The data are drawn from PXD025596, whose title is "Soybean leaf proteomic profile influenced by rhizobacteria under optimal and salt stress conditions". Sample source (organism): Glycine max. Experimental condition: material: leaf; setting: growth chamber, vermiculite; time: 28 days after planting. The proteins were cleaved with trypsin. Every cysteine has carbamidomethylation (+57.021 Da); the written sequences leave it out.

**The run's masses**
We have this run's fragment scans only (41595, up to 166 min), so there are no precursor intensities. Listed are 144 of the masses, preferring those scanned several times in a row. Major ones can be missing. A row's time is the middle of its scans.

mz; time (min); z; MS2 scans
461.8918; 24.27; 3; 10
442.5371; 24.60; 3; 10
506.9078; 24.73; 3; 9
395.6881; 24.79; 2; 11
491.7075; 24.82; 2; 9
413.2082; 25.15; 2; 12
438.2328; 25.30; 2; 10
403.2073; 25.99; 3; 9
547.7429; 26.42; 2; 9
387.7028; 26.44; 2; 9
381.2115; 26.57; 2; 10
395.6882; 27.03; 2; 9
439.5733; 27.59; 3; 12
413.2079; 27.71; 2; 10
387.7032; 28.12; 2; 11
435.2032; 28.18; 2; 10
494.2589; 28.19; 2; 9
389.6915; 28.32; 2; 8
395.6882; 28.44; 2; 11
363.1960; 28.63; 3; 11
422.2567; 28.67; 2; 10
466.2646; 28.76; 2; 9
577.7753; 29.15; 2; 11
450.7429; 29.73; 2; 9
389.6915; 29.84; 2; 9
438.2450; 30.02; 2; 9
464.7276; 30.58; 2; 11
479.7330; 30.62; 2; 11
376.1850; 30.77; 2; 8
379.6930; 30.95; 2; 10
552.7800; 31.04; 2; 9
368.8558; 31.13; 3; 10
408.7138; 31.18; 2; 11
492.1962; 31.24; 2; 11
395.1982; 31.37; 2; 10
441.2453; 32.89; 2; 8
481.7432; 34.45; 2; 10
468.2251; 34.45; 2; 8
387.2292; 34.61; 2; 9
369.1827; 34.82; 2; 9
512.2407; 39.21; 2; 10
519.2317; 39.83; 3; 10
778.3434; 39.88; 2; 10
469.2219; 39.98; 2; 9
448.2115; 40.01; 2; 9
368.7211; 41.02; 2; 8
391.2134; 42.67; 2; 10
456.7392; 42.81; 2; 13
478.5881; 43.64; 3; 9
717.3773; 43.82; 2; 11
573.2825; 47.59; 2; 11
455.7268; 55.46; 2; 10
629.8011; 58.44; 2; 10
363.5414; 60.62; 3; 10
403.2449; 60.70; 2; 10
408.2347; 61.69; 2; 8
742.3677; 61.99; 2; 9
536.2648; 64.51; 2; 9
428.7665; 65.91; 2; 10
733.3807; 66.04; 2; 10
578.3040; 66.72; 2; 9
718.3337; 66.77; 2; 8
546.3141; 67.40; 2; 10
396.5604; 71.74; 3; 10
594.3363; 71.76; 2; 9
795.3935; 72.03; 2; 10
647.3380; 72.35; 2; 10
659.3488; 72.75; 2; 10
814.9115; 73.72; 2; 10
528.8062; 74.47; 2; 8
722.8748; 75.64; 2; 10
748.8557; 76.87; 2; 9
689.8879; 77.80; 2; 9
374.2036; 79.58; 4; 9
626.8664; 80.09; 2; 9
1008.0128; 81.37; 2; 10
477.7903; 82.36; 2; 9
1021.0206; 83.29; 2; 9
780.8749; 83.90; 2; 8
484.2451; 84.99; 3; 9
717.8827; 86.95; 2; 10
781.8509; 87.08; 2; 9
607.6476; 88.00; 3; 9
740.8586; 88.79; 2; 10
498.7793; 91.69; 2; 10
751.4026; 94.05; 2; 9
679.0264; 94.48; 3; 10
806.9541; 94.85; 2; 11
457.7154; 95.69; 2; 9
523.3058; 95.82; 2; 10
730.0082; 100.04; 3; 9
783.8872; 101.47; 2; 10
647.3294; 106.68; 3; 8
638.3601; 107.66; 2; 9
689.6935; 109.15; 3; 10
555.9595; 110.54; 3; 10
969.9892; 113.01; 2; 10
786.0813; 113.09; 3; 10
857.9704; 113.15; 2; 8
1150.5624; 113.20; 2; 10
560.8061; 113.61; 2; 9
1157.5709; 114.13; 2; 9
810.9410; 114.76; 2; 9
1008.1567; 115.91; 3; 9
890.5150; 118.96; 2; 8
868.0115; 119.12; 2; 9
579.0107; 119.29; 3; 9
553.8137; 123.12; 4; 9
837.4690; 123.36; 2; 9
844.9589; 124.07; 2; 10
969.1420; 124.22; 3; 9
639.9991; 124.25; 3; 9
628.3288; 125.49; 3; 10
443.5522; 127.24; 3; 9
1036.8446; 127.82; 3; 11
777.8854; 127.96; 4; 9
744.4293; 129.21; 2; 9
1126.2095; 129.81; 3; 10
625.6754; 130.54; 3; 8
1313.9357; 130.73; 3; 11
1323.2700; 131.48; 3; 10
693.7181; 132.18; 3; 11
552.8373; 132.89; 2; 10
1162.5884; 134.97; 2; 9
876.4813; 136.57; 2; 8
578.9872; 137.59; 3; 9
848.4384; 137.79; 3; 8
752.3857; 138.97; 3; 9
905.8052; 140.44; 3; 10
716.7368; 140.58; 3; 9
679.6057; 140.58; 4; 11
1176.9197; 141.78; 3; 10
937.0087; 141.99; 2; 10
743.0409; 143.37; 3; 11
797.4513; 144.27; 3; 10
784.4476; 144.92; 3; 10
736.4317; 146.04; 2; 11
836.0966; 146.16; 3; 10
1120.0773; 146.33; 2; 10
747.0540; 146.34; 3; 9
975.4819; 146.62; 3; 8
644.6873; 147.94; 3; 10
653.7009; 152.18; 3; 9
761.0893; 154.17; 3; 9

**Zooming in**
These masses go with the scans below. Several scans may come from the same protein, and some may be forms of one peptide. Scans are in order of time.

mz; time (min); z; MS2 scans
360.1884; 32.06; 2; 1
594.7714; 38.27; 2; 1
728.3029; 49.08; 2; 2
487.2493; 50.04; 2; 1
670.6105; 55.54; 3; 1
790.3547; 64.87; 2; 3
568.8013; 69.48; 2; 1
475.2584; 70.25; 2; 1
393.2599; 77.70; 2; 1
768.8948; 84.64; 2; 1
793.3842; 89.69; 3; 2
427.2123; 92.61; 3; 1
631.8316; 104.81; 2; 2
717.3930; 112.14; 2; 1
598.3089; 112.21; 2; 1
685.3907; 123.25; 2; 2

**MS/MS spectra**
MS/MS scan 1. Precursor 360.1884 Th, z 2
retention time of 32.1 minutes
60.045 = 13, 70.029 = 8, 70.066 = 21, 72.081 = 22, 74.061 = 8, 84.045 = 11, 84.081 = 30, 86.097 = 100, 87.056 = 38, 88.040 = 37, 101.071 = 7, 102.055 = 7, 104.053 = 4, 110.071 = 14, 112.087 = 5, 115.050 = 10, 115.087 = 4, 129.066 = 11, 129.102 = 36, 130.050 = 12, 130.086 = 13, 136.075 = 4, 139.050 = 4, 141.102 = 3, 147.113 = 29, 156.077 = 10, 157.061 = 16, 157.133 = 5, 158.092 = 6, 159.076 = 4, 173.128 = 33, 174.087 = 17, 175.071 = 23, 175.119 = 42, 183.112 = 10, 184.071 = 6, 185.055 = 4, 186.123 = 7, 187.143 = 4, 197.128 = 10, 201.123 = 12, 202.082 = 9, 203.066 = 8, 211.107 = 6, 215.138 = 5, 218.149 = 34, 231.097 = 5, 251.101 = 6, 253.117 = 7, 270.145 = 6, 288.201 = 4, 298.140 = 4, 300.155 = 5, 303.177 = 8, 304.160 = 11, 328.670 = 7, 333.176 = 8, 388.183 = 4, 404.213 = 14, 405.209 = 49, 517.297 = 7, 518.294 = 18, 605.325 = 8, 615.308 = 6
Possible sequences:
- KDASGNK 0.20
- NSNAVSK 0.20
Different peptides fit this precursor.
Matched peaks for the first candidate: 147.113 [y1] | 405.209 [y4] | 129.102 [y1-H2O] | 130.086 [y1-NH3] | 388.183 [y4-NH3] | 298.140 [b3-NH3] | 60.045 [S immonium] | 84.081 [K-NH3 immonium] | 87.056 [N immonium] | 88.040 [D immonium]

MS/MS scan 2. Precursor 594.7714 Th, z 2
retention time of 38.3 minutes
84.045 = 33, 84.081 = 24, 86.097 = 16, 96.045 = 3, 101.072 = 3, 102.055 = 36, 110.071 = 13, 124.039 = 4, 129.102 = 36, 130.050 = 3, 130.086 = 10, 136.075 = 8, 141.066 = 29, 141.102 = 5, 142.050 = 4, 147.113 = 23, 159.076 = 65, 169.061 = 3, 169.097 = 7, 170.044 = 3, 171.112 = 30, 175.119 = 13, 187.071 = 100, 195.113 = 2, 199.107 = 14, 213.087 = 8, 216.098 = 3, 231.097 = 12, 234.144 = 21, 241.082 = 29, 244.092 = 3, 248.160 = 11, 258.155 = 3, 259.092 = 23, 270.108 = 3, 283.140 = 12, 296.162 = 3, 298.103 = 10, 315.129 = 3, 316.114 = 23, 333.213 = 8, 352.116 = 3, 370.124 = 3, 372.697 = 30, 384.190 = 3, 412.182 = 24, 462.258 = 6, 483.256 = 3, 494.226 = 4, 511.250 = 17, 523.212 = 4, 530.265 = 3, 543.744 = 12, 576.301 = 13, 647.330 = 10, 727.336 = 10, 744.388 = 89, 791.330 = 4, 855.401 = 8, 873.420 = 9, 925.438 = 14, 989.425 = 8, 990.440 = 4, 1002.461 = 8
Possible sequences:
- GEEEPANEVSK 0.99
Matched peaks: 147.113 [y1] | 234.144 [y2] | 333.213 [y3] | 462.258 [y4] | 576.301 [y5] | 647.330 [y6] | 744.388 [y7] | 372.697 [y7²⁺] | 187.071 [b2] | 316.114 [b3] | 129.102 [y1-H2O] | 130.086 [y1-NH3] | 169.061 [b2-H2O] | 298.103 [b3-H2O] | 159.076 [a2] | 141.102 [int(PA-CO)] | 169.097 [int(PA)] | 216.098 [int(NE-CO)] | 231.097 [int(EE-CO)] | 241.082 [int(EE-H2O)] | 244.092 [int(NE)] | 259.092 [int(EE)] | 283.140 [int(PAN)] | 315.129 [int(ANE)] | 412.182 [int(EPAN)] | 511.250 [int(PANEV)] | 84.045 [E-H2O immonium] | 84.081 [K-NH3 immonium] | 102.055 [E immonium]

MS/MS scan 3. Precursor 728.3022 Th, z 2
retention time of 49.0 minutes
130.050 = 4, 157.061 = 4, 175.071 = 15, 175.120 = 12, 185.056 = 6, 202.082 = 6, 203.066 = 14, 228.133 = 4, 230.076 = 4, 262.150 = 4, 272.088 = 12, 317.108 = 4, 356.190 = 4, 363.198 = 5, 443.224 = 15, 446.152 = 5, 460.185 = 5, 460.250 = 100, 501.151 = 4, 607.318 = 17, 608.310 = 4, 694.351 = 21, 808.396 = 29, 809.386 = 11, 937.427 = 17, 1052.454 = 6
Possible sequences:
- DSSNDENSFPTSR 0.99
Matched peaks: 175.120 [y1] | 262.150 [y2] | 363.198 [y3] | 460.250 [y4] | 607.318 [y5] | 694.351 [y6] | 808.396 [y7] | 937.427 [y8] | 1052.454 [y9] | 203.066 [b2] | 443.224 [y4-NH3] | 185.056 [b2-H2O] | 272.088 [b3-H2O] | 501.151 [b5-H2O] | 175.071 [a2] | 202.082 [int(SN)] | 230.076 [int(ND)] | 317.108 [int(SND)] | 446.152 [int(SNDE)]

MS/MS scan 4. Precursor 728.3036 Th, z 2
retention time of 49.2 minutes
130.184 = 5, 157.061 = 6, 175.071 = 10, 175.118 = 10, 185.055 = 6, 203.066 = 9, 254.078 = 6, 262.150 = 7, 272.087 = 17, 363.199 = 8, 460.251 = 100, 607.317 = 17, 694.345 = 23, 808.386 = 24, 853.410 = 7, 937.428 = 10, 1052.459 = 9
The same precursor as scan 3 and at about the same time. The peaks in common include that scan's y2, y3, y4, y5, y6, y7, y8 and y9.
Possible sequences:
- DSSNDENSFPTSR 0.99
Matched peaks: 175.118 [y1] | 262.150 [y2] | 363.199 [y3] | 460.251 [y4] | 607.317 [y5] | 694.345 [y6] | 808.386 [y7] | 937.428 [y8] | 1052.459 [y9] | 203.066 [b2] | 185.055 [b2-H2O] | 272.087 [b3-H2O] | 175.071 [a2]

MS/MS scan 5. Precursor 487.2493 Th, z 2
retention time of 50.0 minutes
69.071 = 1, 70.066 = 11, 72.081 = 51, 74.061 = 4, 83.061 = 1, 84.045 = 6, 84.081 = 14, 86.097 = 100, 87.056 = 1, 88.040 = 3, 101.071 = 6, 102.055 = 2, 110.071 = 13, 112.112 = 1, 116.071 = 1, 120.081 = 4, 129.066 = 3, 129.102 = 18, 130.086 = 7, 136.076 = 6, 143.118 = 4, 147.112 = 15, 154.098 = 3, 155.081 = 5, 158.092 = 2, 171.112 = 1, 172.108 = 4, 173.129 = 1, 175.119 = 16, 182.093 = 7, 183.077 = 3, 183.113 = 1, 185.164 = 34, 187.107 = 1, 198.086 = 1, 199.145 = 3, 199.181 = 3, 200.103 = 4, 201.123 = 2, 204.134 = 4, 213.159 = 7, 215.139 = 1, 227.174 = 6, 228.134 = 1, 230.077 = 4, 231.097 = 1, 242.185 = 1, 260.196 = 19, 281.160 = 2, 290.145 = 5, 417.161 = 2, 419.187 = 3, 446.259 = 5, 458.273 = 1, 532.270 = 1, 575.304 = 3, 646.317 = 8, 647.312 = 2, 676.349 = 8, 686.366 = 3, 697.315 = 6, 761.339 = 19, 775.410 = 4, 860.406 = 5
Possible sequences:
- IVDNIEDR 0.99
Matched peaks: 175.119 [y1] | 290.145 [y2] | 419.187 [y3] | 532.270 [y4] | 646.317 [y5] | 761.339 [y6] | 860.406 [y7] | 213.159 [b2] | 158.092 [y1-NH3] | 185.164 [a2] | 228.134 [int(NI)] | 230.077 [int(DN)] | 72.081 [V immonium] | 84.045 [E-H2O immonium] | 86.097 [L/I immonium] | 87.056 [N immonium] | 88.040 [D immonium] | 102.055 [E immonium]

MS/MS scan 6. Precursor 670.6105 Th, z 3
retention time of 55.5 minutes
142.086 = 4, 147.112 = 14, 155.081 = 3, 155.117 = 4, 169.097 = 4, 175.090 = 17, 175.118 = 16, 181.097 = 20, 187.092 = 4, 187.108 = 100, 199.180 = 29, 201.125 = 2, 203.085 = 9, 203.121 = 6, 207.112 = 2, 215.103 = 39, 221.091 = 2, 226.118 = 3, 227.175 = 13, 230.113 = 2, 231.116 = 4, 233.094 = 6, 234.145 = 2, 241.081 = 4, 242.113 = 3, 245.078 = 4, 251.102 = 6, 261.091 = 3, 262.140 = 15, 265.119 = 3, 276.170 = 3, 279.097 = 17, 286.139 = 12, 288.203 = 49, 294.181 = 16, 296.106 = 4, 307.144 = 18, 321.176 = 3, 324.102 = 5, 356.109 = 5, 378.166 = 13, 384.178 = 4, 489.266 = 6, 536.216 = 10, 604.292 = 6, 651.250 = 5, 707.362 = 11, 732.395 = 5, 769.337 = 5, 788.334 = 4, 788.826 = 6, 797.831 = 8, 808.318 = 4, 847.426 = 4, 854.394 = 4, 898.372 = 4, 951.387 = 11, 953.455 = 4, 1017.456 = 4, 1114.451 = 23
Possible sequences:
- DVAMEEDEDEDKDNIDK 0.99
Matched peaks: 147.112 [y1] | 262.140 [y2] | 489.266 [y4] | 604.292 [y5] | 732.395 [y6] | 847.426 [y7] | 898.372 [y15²⁺] | 215.103 [b2] | 286.139 [b3] | 187.108 [a2]

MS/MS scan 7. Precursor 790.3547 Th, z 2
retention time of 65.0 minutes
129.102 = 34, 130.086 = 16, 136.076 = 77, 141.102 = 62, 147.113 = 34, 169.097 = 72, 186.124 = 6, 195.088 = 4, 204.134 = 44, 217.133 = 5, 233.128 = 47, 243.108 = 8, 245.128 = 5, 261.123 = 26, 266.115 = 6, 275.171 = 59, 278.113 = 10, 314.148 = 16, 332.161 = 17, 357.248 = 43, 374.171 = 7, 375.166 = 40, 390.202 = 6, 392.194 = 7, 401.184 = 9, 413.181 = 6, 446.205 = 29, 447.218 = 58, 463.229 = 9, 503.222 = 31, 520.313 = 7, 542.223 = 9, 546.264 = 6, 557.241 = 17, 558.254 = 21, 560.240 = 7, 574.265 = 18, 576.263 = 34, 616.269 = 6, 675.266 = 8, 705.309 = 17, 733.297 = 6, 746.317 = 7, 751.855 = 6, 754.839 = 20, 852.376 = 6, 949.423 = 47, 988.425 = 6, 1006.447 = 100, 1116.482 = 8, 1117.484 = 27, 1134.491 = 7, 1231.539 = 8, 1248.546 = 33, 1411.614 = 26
Possible sequences:
- APYNQGPFEEGDAGK 0.99
Matched peaks: 147.113 [y1] | 204.134 [y2] | 275.171 [y3] | 390.202 [y4] | 447.218 [y5] | 576.263 [y6] | 705.309 [y7] | 852.376 [y8] | 949.423 [y9] | 1006.447 [y10] | 1134.491 [y11] | 1248.546 [y12] | 1411.614 [y13] | 754.839 [y14²⁺] | 169.097 [b2] | 332.161 [b3] | 446.205 [b4] | 574.265 [b5] | 129.102 [y1-H2O] | 130.086 [y1-NH3] | 186.124 [y2-H2O] | 558.254 [y6-H2O] | 988.425 [y10-H2O] | 1117.484 [y11-NH3] | 1231.539 [y12-NH3] | 616.269 [y12-NH3²⁺] | 746.317 [y14-NH3²⁺] | 314.148 [b3-H2O] | 557.241 [b5-NH3] | 1116.482 [b10-NH3] | 141.102 [a2] | 546.264 [a5] | 217.133 [int(PF-CO)] | 233.128 [int(PY-CO)] | 243.108 [int(NQ)] | 245.128 [int(PF)] | 261.123 [int(PY)] | 278.113 [int(YN)] | 374.171 [int(PFE)] | 375.166 [int(PYN)] | 503.222 [int(PYNQ)] | 675.266 [int(PFEEGD)] | 136.076 [Y immonium]

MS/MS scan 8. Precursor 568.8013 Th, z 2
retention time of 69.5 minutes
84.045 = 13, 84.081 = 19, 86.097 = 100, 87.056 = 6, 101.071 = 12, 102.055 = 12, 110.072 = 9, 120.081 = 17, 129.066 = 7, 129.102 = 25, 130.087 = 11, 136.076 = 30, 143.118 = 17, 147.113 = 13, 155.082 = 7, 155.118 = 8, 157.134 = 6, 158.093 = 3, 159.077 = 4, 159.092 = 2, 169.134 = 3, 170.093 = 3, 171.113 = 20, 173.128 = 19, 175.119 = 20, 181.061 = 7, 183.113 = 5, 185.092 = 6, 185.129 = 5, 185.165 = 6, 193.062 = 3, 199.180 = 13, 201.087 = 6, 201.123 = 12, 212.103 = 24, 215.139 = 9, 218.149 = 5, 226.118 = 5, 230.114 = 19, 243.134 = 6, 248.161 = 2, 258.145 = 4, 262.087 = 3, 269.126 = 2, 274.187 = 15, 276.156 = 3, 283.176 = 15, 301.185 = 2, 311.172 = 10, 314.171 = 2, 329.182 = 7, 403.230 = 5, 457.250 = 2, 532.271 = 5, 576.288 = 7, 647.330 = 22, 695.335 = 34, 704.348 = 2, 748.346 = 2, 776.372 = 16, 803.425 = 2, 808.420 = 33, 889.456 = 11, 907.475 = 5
Possible sequences:
- GATVIYEEVR 0.99
Matched peaks: 175.119 [y1] | 274.187 [y2] | 403.230 [y3] | 532.271 [y4] | 695.335 [y5] | 808.420 [y6] | 129.066 [b2] | 230.114 [b3] | 329.182 [b4] | 158.093 [y1-NH3] | 212.103 [b3-H2O] | 311.172 [b4-H2O] | 101.071 [a2] | 301.185 [a4] | 173.128 [int(TV-CO)] | 183.113 [int(TV-H2O)] | 201.123 [int(TV)] | 84.045 [E-H2O immonium] | 86.097 [L/I immonium] | 102.055 [E immonium] | 136.076 [Y immonium]

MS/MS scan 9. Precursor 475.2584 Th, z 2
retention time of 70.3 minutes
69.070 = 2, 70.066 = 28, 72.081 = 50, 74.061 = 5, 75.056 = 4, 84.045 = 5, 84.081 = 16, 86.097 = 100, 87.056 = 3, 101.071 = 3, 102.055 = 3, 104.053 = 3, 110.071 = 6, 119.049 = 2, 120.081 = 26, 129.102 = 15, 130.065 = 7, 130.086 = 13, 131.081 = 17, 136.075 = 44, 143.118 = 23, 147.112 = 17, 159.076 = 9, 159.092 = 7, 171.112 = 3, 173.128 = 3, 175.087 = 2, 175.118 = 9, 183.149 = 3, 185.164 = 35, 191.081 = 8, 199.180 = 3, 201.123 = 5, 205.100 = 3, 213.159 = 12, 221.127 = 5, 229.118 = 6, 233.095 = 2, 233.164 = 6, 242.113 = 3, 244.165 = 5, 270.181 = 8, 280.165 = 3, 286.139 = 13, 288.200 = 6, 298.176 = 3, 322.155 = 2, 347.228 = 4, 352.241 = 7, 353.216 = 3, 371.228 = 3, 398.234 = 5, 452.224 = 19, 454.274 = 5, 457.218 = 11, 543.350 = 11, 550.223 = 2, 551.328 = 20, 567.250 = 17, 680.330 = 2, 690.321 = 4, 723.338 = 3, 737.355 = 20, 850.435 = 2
Possible sequences:
- VLGIDGGYR 0.99
Matched peaks: 175.118 [y1] | 452.224 [y4] | 567.250 [y5] | 680.330 [y6] | 737.355 [y7] | 850.435 [y8] | 213.159 [b2] | 270.181 [b3] | 550.223 [y5-NH3] | 185.164 [a2] | 143.118 [int(LG-CO)] | 171.112 [int(LG)] | 201.123 [int(ID-CO)] | 229.118 [int(ID)] | 286.139 [int(GID)] | 72.081 [V immonium] | 86.097 [L/I immonium] | 136.075 [Y immonium]

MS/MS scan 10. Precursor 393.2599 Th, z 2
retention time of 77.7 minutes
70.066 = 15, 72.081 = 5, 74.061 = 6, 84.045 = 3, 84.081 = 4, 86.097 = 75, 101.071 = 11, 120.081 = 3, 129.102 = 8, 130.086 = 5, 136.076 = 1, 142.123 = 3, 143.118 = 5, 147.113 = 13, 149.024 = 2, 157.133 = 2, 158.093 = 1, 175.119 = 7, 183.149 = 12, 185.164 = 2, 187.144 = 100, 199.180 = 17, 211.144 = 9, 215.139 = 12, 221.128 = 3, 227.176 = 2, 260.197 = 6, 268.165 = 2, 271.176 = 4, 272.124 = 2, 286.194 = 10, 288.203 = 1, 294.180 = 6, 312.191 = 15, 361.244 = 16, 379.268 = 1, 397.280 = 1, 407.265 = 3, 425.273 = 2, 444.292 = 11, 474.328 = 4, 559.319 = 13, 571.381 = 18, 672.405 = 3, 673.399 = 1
Possible sequences:
- TLPITLK 0.95
Matched peaks: 147.113 [y1] | 260.197 [y2] | 361.244 [y3] | 474.328 [y4] | 571.381 [y5] | 286.194 [y5²⁺] | 215.139 [b2] | 312.191 [b3] | 425.273 [b4] | 129.102 [y1-H2O] | 130.086 [y1-NH3] | 294.180 [b3-H2O] | 407.265 [b4-H2O] | 74.061 [a1] | 187.144 [a2] | 397.280 [a4] | 183.149 [int(LP-CO)] | 211.144 [int(LP)] | 70.066 [P immonium] | 84.081 [K-NH3 immonium] | 86.097 [L/I immonium]

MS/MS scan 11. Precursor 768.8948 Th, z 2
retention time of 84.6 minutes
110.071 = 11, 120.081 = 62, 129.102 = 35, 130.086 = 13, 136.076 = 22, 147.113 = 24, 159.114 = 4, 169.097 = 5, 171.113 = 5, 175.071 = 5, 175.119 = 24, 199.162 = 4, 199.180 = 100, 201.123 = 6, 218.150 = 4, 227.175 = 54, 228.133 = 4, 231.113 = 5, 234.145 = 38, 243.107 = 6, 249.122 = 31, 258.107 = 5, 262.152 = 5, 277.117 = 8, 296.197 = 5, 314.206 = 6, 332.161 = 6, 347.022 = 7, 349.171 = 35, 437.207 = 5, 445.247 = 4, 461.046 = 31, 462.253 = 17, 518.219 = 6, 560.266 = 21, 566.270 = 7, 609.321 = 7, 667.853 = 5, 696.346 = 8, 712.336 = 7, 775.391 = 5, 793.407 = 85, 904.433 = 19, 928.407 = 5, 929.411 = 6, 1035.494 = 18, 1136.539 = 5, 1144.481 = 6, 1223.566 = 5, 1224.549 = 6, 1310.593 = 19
Possible sequences:
- LLSSTNQPSFLDSK 0.90
Matched peaks: 147.113 [y1] | 234.145 [y2] | 349.171 [y3] | 462.253 [y4] | 609.321 [y5] | 696.346 [y6] | 793.407 [y7] | 1035.494 [y9] | 1136.539 [y10] | 227.175 [b2] | 314.206 [b3] | 129.102 [y1-H2O] | 130.086 [y1-NH3] | 775.391 [y7-H2O] | 904.433 [y8-NH3] | 560.266 [y10-NH3²⁺] | 296.197 [b3-H2O] | 199.180 [a2] | 175.071 [int(SS)] | 201.123 [int(LS)] | 243.107 [int(NQ)] | 332.161 [int(PSF)] | 120.081 [F immonium]

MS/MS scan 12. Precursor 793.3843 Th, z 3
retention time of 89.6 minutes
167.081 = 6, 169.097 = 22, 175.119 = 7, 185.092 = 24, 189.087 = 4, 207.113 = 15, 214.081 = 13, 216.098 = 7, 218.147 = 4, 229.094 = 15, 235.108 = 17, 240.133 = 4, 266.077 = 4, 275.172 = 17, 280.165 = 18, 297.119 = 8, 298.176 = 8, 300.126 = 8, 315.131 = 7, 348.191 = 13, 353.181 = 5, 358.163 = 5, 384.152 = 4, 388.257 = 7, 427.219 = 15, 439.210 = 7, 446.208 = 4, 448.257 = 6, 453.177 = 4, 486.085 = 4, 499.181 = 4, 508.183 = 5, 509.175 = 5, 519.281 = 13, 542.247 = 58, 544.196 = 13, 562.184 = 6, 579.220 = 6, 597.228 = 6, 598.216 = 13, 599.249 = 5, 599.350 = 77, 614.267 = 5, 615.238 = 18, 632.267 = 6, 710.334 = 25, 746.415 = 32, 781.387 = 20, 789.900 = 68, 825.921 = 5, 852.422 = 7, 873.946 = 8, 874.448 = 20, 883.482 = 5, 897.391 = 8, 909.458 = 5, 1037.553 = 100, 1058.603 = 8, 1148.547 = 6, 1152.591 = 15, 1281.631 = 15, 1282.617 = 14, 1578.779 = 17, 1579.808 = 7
Possible sequences:
- GSSTNNAPAPSIEDPGHFPNLGAK 0.99
Matched peaks: 218.147 [y2] | 275.172 [y3] | 388.257 [y4] | 599.350 [y6] | 746.415 [y7] | 883.482 [y8] | 1037.553 [y10] | 519.281 [y10²⁺] | 1152.591 [y11] | 1281.631 [y12] | 1578.779 [y15] | 789.900 [y15²⁺] | 873.946 [y17²⁺] | 909.458 [y18²⁺] | 632.267 [b7] | 897.391 [b10] | 781.387 [y15-NH3²⁺] | 214.081 [b3-H2O] | 315.131 [b4-H2O] | 544.196 [b6-NH3] | 615.238 [b7-NH3] | 167.081 [int(PS-H2O)] | 169.097 [int(AP)] | 185.092 [int(PS)] | 189.087 [int(ST)] | 216.098 [int(TN)] | 229.094 [int(NN)] | 240.133 [int(APA)] | 280.165 [int(PSI-H2O)] | 298.176 [int(PSI)] | 353.181 [int(PAPS)] | 358.163 [int(IED)] | 427.219 [int(PSIE)] | 439.210 [int(PGHF)] | 542.247 [int(PSIED)]

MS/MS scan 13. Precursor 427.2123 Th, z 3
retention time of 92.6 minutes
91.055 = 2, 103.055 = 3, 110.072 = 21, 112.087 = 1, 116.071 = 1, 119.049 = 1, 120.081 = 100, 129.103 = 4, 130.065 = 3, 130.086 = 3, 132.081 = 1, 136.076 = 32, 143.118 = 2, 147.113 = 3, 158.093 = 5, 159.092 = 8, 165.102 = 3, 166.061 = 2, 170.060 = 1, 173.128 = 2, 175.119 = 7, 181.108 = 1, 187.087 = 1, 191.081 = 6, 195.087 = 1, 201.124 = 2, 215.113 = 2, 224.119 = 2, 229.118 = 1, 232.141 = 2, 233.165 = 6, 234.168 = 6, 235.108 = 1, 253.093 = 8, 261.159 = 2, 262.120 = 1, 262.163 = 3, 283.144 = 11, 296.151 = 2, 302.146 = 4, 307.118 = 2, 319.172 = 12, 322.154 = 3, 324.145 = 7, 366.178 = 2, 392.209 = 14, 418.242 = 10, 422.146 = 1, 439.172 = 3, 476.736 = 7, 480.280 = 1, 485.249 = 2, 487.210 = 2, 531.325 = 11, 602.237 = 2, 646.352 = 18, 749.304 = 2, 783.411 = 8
Possible sequences:
- FYWHDIVSGR 0.99
Matched peaks: 175.119 [y1] | 232.141 [y2] | 319.172 [y3] | 418.242 [y4] | 531.325 [y5] | 646.352 [y6] | 783.411 [y7] | 392.209 [y7²⁺] | 485.249 [y8²⁺] | 749.304 [b5] | 158.093 [y1-NH3] | 215.113 [y2-NH3] | 302.146 [y3-NH3] | 476.736 [y8-NH3²⁺] | 283.144 [a2] | 201.124 [int(DI-CO)] | 229.118 [int(DI)] | 253.093 [int(HD)] | 296.151 [int(WH-CO)] | 324.145 [int(WH)] | 366.178 [int(HDI)] | 439.172 [int(WHD)] | 487.210 [int(YWH)] | 602.237 [int(YWHD)] | 110.072 [H immonium] | 112.087 [R-NH3 immonium] | 120.081 [F immonium] | 136.076 [Y immonium] | 159.092 [W immonium]

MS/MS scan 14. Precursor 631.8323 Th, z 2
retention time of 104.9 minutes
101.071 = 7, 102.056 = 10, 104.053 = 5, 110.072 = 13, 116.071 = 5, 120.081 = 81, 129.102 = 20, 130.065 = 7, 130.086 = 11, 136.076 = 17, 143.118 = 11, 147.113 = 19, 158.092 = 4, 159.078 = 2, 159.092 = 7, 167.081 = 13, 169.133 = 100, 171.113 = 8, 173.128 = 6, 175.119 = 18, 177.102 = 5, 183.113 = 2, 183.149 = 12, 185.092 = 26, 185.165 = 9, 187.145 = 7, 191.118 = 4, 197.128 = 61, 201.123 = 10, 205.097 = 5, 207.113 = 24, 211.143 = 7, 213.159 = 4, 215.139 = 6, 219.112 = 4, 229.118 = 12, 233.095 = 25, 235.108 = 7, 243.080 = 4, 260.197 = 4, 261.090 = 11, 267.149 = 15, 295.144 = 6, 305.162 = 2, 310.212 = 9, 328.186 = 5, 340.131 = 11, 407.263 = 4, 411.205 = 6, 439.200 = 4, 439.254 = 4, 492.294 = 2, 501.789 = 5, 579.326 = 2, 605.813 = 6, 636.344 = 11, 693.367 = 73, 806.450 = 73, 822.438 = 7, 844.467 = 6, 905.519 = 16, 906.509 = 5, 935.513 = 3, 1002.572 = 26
Possible sequences:
- EMPVIGGSGLFR 0.90
- EMPVIGGSGIFR 0.05
Leucine and isoleucine cannot be told apart here.
Matched peaks for the first candidate: 175.119 [y1] | 492.294 [y4] | 579.326 [y5] | 636.344 [y6] | 693.367 [y7] | 806.450 [y8] | 905.519 [y9] | 1002.572 [y10] | 501.789 [y10²⁺] | 261.090 [b2] | 158.092 [y1-NH3] | 305.162 [y2-NH3] | 243.080 [b2-H2O] | 340.131 [b3-H2O] | 439.200 [b4-H2O] | 102.056 [a1] | 233.095 [a2] | 143.118 [int(IG-CO)] | 169.133 [int(PV-CO)] | 171.113 [int(IG)] | 185.165 [int(VI-CO)] | 197.128 [int(PV)] | 213.159 [int(VI)] | 310.212 [int(PVI)] | 104.053 [M immonium] | 120.081 [F immonium]

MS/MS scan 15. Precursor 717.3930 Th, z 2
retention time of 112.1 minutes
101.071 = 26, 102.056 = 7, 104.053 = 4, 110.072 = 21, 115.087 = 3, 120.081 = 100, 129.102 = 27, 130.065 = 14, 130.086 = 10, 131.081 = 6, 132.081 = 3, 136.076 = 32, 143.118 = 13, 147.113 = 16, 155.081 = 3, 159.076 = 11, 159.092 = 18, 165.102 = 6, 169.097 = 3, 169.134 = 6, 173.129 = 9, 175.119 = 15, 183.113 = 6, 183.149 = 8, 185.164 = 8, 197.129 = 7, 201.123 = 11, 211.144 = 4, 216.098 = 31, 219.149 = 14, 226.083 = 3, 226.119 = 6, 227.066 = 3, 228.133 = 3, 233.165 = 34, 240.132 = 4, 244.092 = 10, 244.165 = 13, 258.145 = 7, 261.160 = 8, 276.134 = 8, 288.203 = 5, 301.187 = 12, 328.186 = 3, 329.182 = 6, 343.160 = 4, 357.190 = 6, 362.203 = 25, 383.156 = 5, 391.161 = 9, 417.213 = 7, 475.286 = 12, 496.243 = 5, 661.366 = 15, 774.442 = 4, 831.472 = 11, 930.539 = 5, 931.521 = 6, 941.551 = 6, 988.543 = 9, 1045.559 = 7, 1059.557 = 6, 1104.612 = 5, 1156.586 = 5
Possible sequences:
- LFQDVGLWISQK 0.99
Matched peaks: 147.113 [y1] | 362.203 [y3] | 475.286 [y4] | 661.366 [y5] | 774.442 [y6] | 831.472 [y7] | 930.539 [y8] | 1045.559 [y9] | 261.160 [b2] | 129.102 [y1-H2O] | 130.086 [y1-NH3] | 258.145 [y2-NH3] | 233.165 [a2] | 329.182 [int(ISQ)] | 343.160 [int(QDV)] | 357.190 [int(GLW)] | 391.161 [int(FQD)] | 101.071 [Q immonium] | 120.081 [F immonium] | 159.092 [W immonium]

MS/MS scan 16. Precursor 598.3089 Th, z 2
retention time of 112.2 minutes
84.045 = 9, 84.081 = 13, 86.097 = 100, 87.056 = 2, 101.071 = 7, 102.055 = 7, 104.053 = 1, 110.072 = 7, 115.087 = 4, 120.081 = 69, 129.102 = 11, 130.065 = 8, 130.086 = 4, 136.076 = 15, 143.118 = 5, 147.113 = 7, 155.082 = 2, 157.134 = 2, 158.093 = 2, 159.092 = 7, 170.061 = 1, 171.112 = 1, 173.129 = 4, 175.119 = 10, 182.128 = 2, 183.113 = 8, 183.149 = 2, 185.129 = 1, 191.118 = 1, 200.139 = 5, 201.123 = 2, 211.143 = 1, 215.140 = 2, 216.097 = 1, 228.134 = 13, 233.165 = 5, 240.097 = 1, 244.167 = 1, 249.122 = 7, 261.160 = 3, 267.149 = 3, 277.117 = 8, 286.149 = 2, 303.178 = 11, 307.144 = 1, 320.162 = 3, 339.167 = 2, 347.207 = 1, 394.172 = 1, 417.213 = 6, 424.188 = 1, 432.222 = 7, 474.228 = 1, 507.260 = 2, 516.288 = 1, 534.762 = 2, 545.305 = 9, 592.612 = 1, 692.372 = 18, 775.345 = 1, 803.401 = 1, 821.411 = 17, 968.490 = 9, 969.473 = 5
Possible sequences:
- GGLFEFIEQR 0.99
Matched peaks: 175.119 [y1] | 303.178 [y2] | 432.222 [y3] | 545.305 [y4] | 692.372 [y5] | 821.411 [y6] | 968.490 [y7] | 228.134 [b3] | 158.093 [y1-NH3] | 286.149 [y2-NH3] | 803.401 [y6-H2O] | 87.056 [a2] | 200.139 [a3] | 143.118 [int(GL-CO)] | 171.112 [int(GL)] | 233.165 [int(LF-CO)] | 249.122 [int(FE-CO)] | 261.160 [int(LF)] | 277.117 [int(FE)] | 424.188 [int(FEF)] | 84.045 [E-H2O immonium] | 86.097 [L/I immonium] | 101.071 [Q immonium] | 102.055 [E immonium] | 120.081 [F immonium]

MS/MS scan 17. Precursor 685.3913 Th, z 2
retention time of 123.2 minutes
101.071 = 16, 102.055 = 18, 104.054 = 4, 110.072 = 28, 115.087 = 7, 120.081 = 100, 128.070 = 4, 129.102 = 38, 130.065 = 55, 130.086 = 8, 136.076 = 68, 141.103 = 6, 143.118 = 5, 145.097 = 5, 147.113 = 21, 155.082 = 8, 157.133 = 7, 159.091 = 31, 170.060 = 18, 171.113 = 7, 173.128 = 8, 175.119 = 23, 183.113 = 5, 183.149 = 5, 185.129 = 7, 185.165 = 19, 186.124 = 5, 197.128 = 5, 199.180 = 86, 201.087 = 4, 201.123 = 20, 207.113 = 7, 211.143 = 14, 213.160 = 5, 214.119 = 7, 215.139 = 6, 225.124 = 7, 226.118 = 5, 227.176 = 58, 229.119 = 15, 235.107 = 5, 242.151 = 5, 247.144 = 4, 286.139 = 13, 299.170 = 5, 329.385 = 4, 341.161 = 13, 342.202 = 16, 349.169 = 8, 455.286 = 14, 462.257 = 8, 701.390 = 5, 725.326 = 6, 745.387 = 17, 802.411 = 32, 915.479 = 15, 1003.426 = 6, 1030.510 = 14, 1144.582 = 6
Possible sequences:
- LLLDIGPWLSDK 0.99
Matched peaks: 147.113 [y1] | 349.169 [y3] | 462.257 [y4] | 745.387 [y6] | 802.411 [y7] | 915.479 [y8] | 1030.510 [y9] | 227.176 [b2] | 455.286 [b4] | 129.102 [y1-H2O] | 130.086 [y1-NH3] | 199.180 [a2] | 286.139 [int(DIG)] | 341.161 [int(GPW)] | 342.202 [int(LLD)] | 159.091 [W immonium]

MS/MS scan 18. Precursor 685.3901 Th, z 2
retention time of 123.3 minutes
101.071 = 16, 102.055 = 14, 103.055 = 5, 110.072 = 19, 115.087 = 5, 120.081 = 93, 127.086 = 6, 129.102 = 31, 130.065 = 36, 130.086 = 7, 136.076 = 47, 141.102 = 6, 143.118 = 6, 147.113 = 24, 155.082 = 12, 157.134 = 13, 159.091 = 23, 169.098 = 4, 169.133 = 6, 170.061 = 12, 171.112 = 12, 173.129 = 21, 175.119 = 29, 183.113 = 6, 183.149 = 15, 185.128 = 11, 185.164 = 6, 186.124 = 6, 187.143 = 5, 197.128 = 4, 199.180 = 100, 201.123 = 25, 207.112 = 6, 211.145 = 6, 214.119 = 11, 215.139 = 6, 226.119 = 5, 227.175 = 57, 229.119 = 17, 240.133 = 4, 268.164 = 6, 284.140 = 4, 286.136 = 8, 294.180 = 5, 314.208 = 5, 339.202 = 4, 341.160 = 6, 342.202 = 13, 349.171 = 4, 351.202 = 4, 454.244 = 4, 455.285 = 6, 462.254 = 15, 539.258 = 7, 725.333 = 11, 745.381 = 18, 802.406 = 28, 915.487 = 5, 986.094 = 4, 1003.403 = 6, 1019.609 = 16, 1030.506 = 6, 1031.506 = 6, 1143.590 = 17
Same precursor as scan 17 and at about the same time. Recurring here: that scan's b4, y1, y3, y4, y6, y7, y8 and y9.
Possible sequences:
- LLLDIGPWLSDK 0.99
Matched peaks: 147.113 [y1] | 349.171 [y3] | 462.254 [y4] | 745.381 [y6] | 802.406 [y7] | 915.487 [y8] | 1030.506 [y9] | 1143.590 [y10] | 227.175 [b2] | 455.285 [b4] | 129.102 [y1-H2O] | 130.086 [y1-NH3] | 199.180 [a2] | 268.164 [int(IGP)] | 286.136 [int(DIG)] | 341.160 [int(GPW)] | 342.202 [int(LLD)] | 454.244 [int(IGPW)] | 159.091 [W immonium] | 1031.506 [y9 M+1]

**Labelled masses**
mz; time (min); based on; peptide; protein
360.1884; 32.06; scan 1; KDASGNK (only a guess); ATP-dependent 6-phosphofructokinase (I1K9I0), if the peptide is right
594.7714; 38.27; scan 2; GEEEPANEVSK; DEK-C domain-containing protein (K7LAB8)
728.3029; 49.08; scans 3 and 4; DSSNDENSFPTSR; Hyaluronan/mRNA-binding protein domain-containing protein (I1N466)
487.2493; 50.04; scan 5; IVDNIEDR; a variant or close relative of ATP-dependent 6-phosphofructokinase (I1K9I0)
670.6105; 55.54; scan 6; DVAMEEDEDEDKDNIDK; DEK-C domain-containing protein (K7LAB8)
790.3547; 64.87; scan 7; APYNQGPFEEGDAGK; Hyaluronan/mRNA-binding protein domain-containing protein (I1N466)
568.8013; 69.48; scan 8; GATVIYEEVR; ATP-dependent 6-phosphofructokinase (I1K9I0)
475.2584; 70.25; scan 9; VLGIDGGYR; ATP-dependent 6-phosphofructokinase (I1K9I0)
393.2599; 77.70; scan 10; TLPITLK; a variant or close relative of ATP-dependent 6-phosphofructokinase (I1K9I0)
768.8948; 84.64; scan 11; LLSSTNQPSFLDSK; a variant or close relative of ATP-dependent 6-phosphofructokinase (I1K9I0)
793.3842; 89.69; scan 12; GSSTNNAPAPSIEDPGHFPNLGAK; Hyaluronan/mRNA-binding protein domain-containing protein (I1N466)
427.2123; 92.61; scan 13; FYWHDIVSGR; Dirigent protein (C6TDG4)
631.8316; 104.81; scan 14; EMPVIGGSGLFR; Dirigent protein (C6TDG4)
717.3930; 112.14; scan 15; LFQDVGLWISQK; a variant or close relative of ATP-dependent 6-phosphofructokinase (I1K9I0)
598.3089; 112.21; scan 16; GGLFEFIEQR; a variant or close relative of ATP-dependent 6-phosphofructokinase (I1K9I0)
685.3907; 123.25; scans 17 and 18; LLLDIGPWLSDK; a variant or close relative of ATP-dependent 6-phosphofructokinase (I1K9I0)

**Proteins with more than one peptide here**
- Scans 2 and 6: 2 peptides of DEK-C domain-containing protein (LOC100812080, K7LAB8). These scans cover residues 2-12 and 259-275 of its 807 residues.
- Scans 3, 4, 7 and 12: 3 peptides of Hyaluronan/mRNA-binding protein domain-containing protein (LOC100814825, I1N466). These scans cover residues 94-121 and 347-370 of its 370 residues.
- Scans 5, 8, 9, 10, 11, 15, 16, 17 and 18: 8 peptides of ATP-dependent 6-phosphofructokinase (LOC100803139, I1K9I0) or of its close relatives. Scan 1 may belong here too.
- Scans 13 and 14: 2 peptides of Dirigent protein (LOC100808529, C6TDG4). These scans cover residues 53-62 and 152-163 of its 194 residues.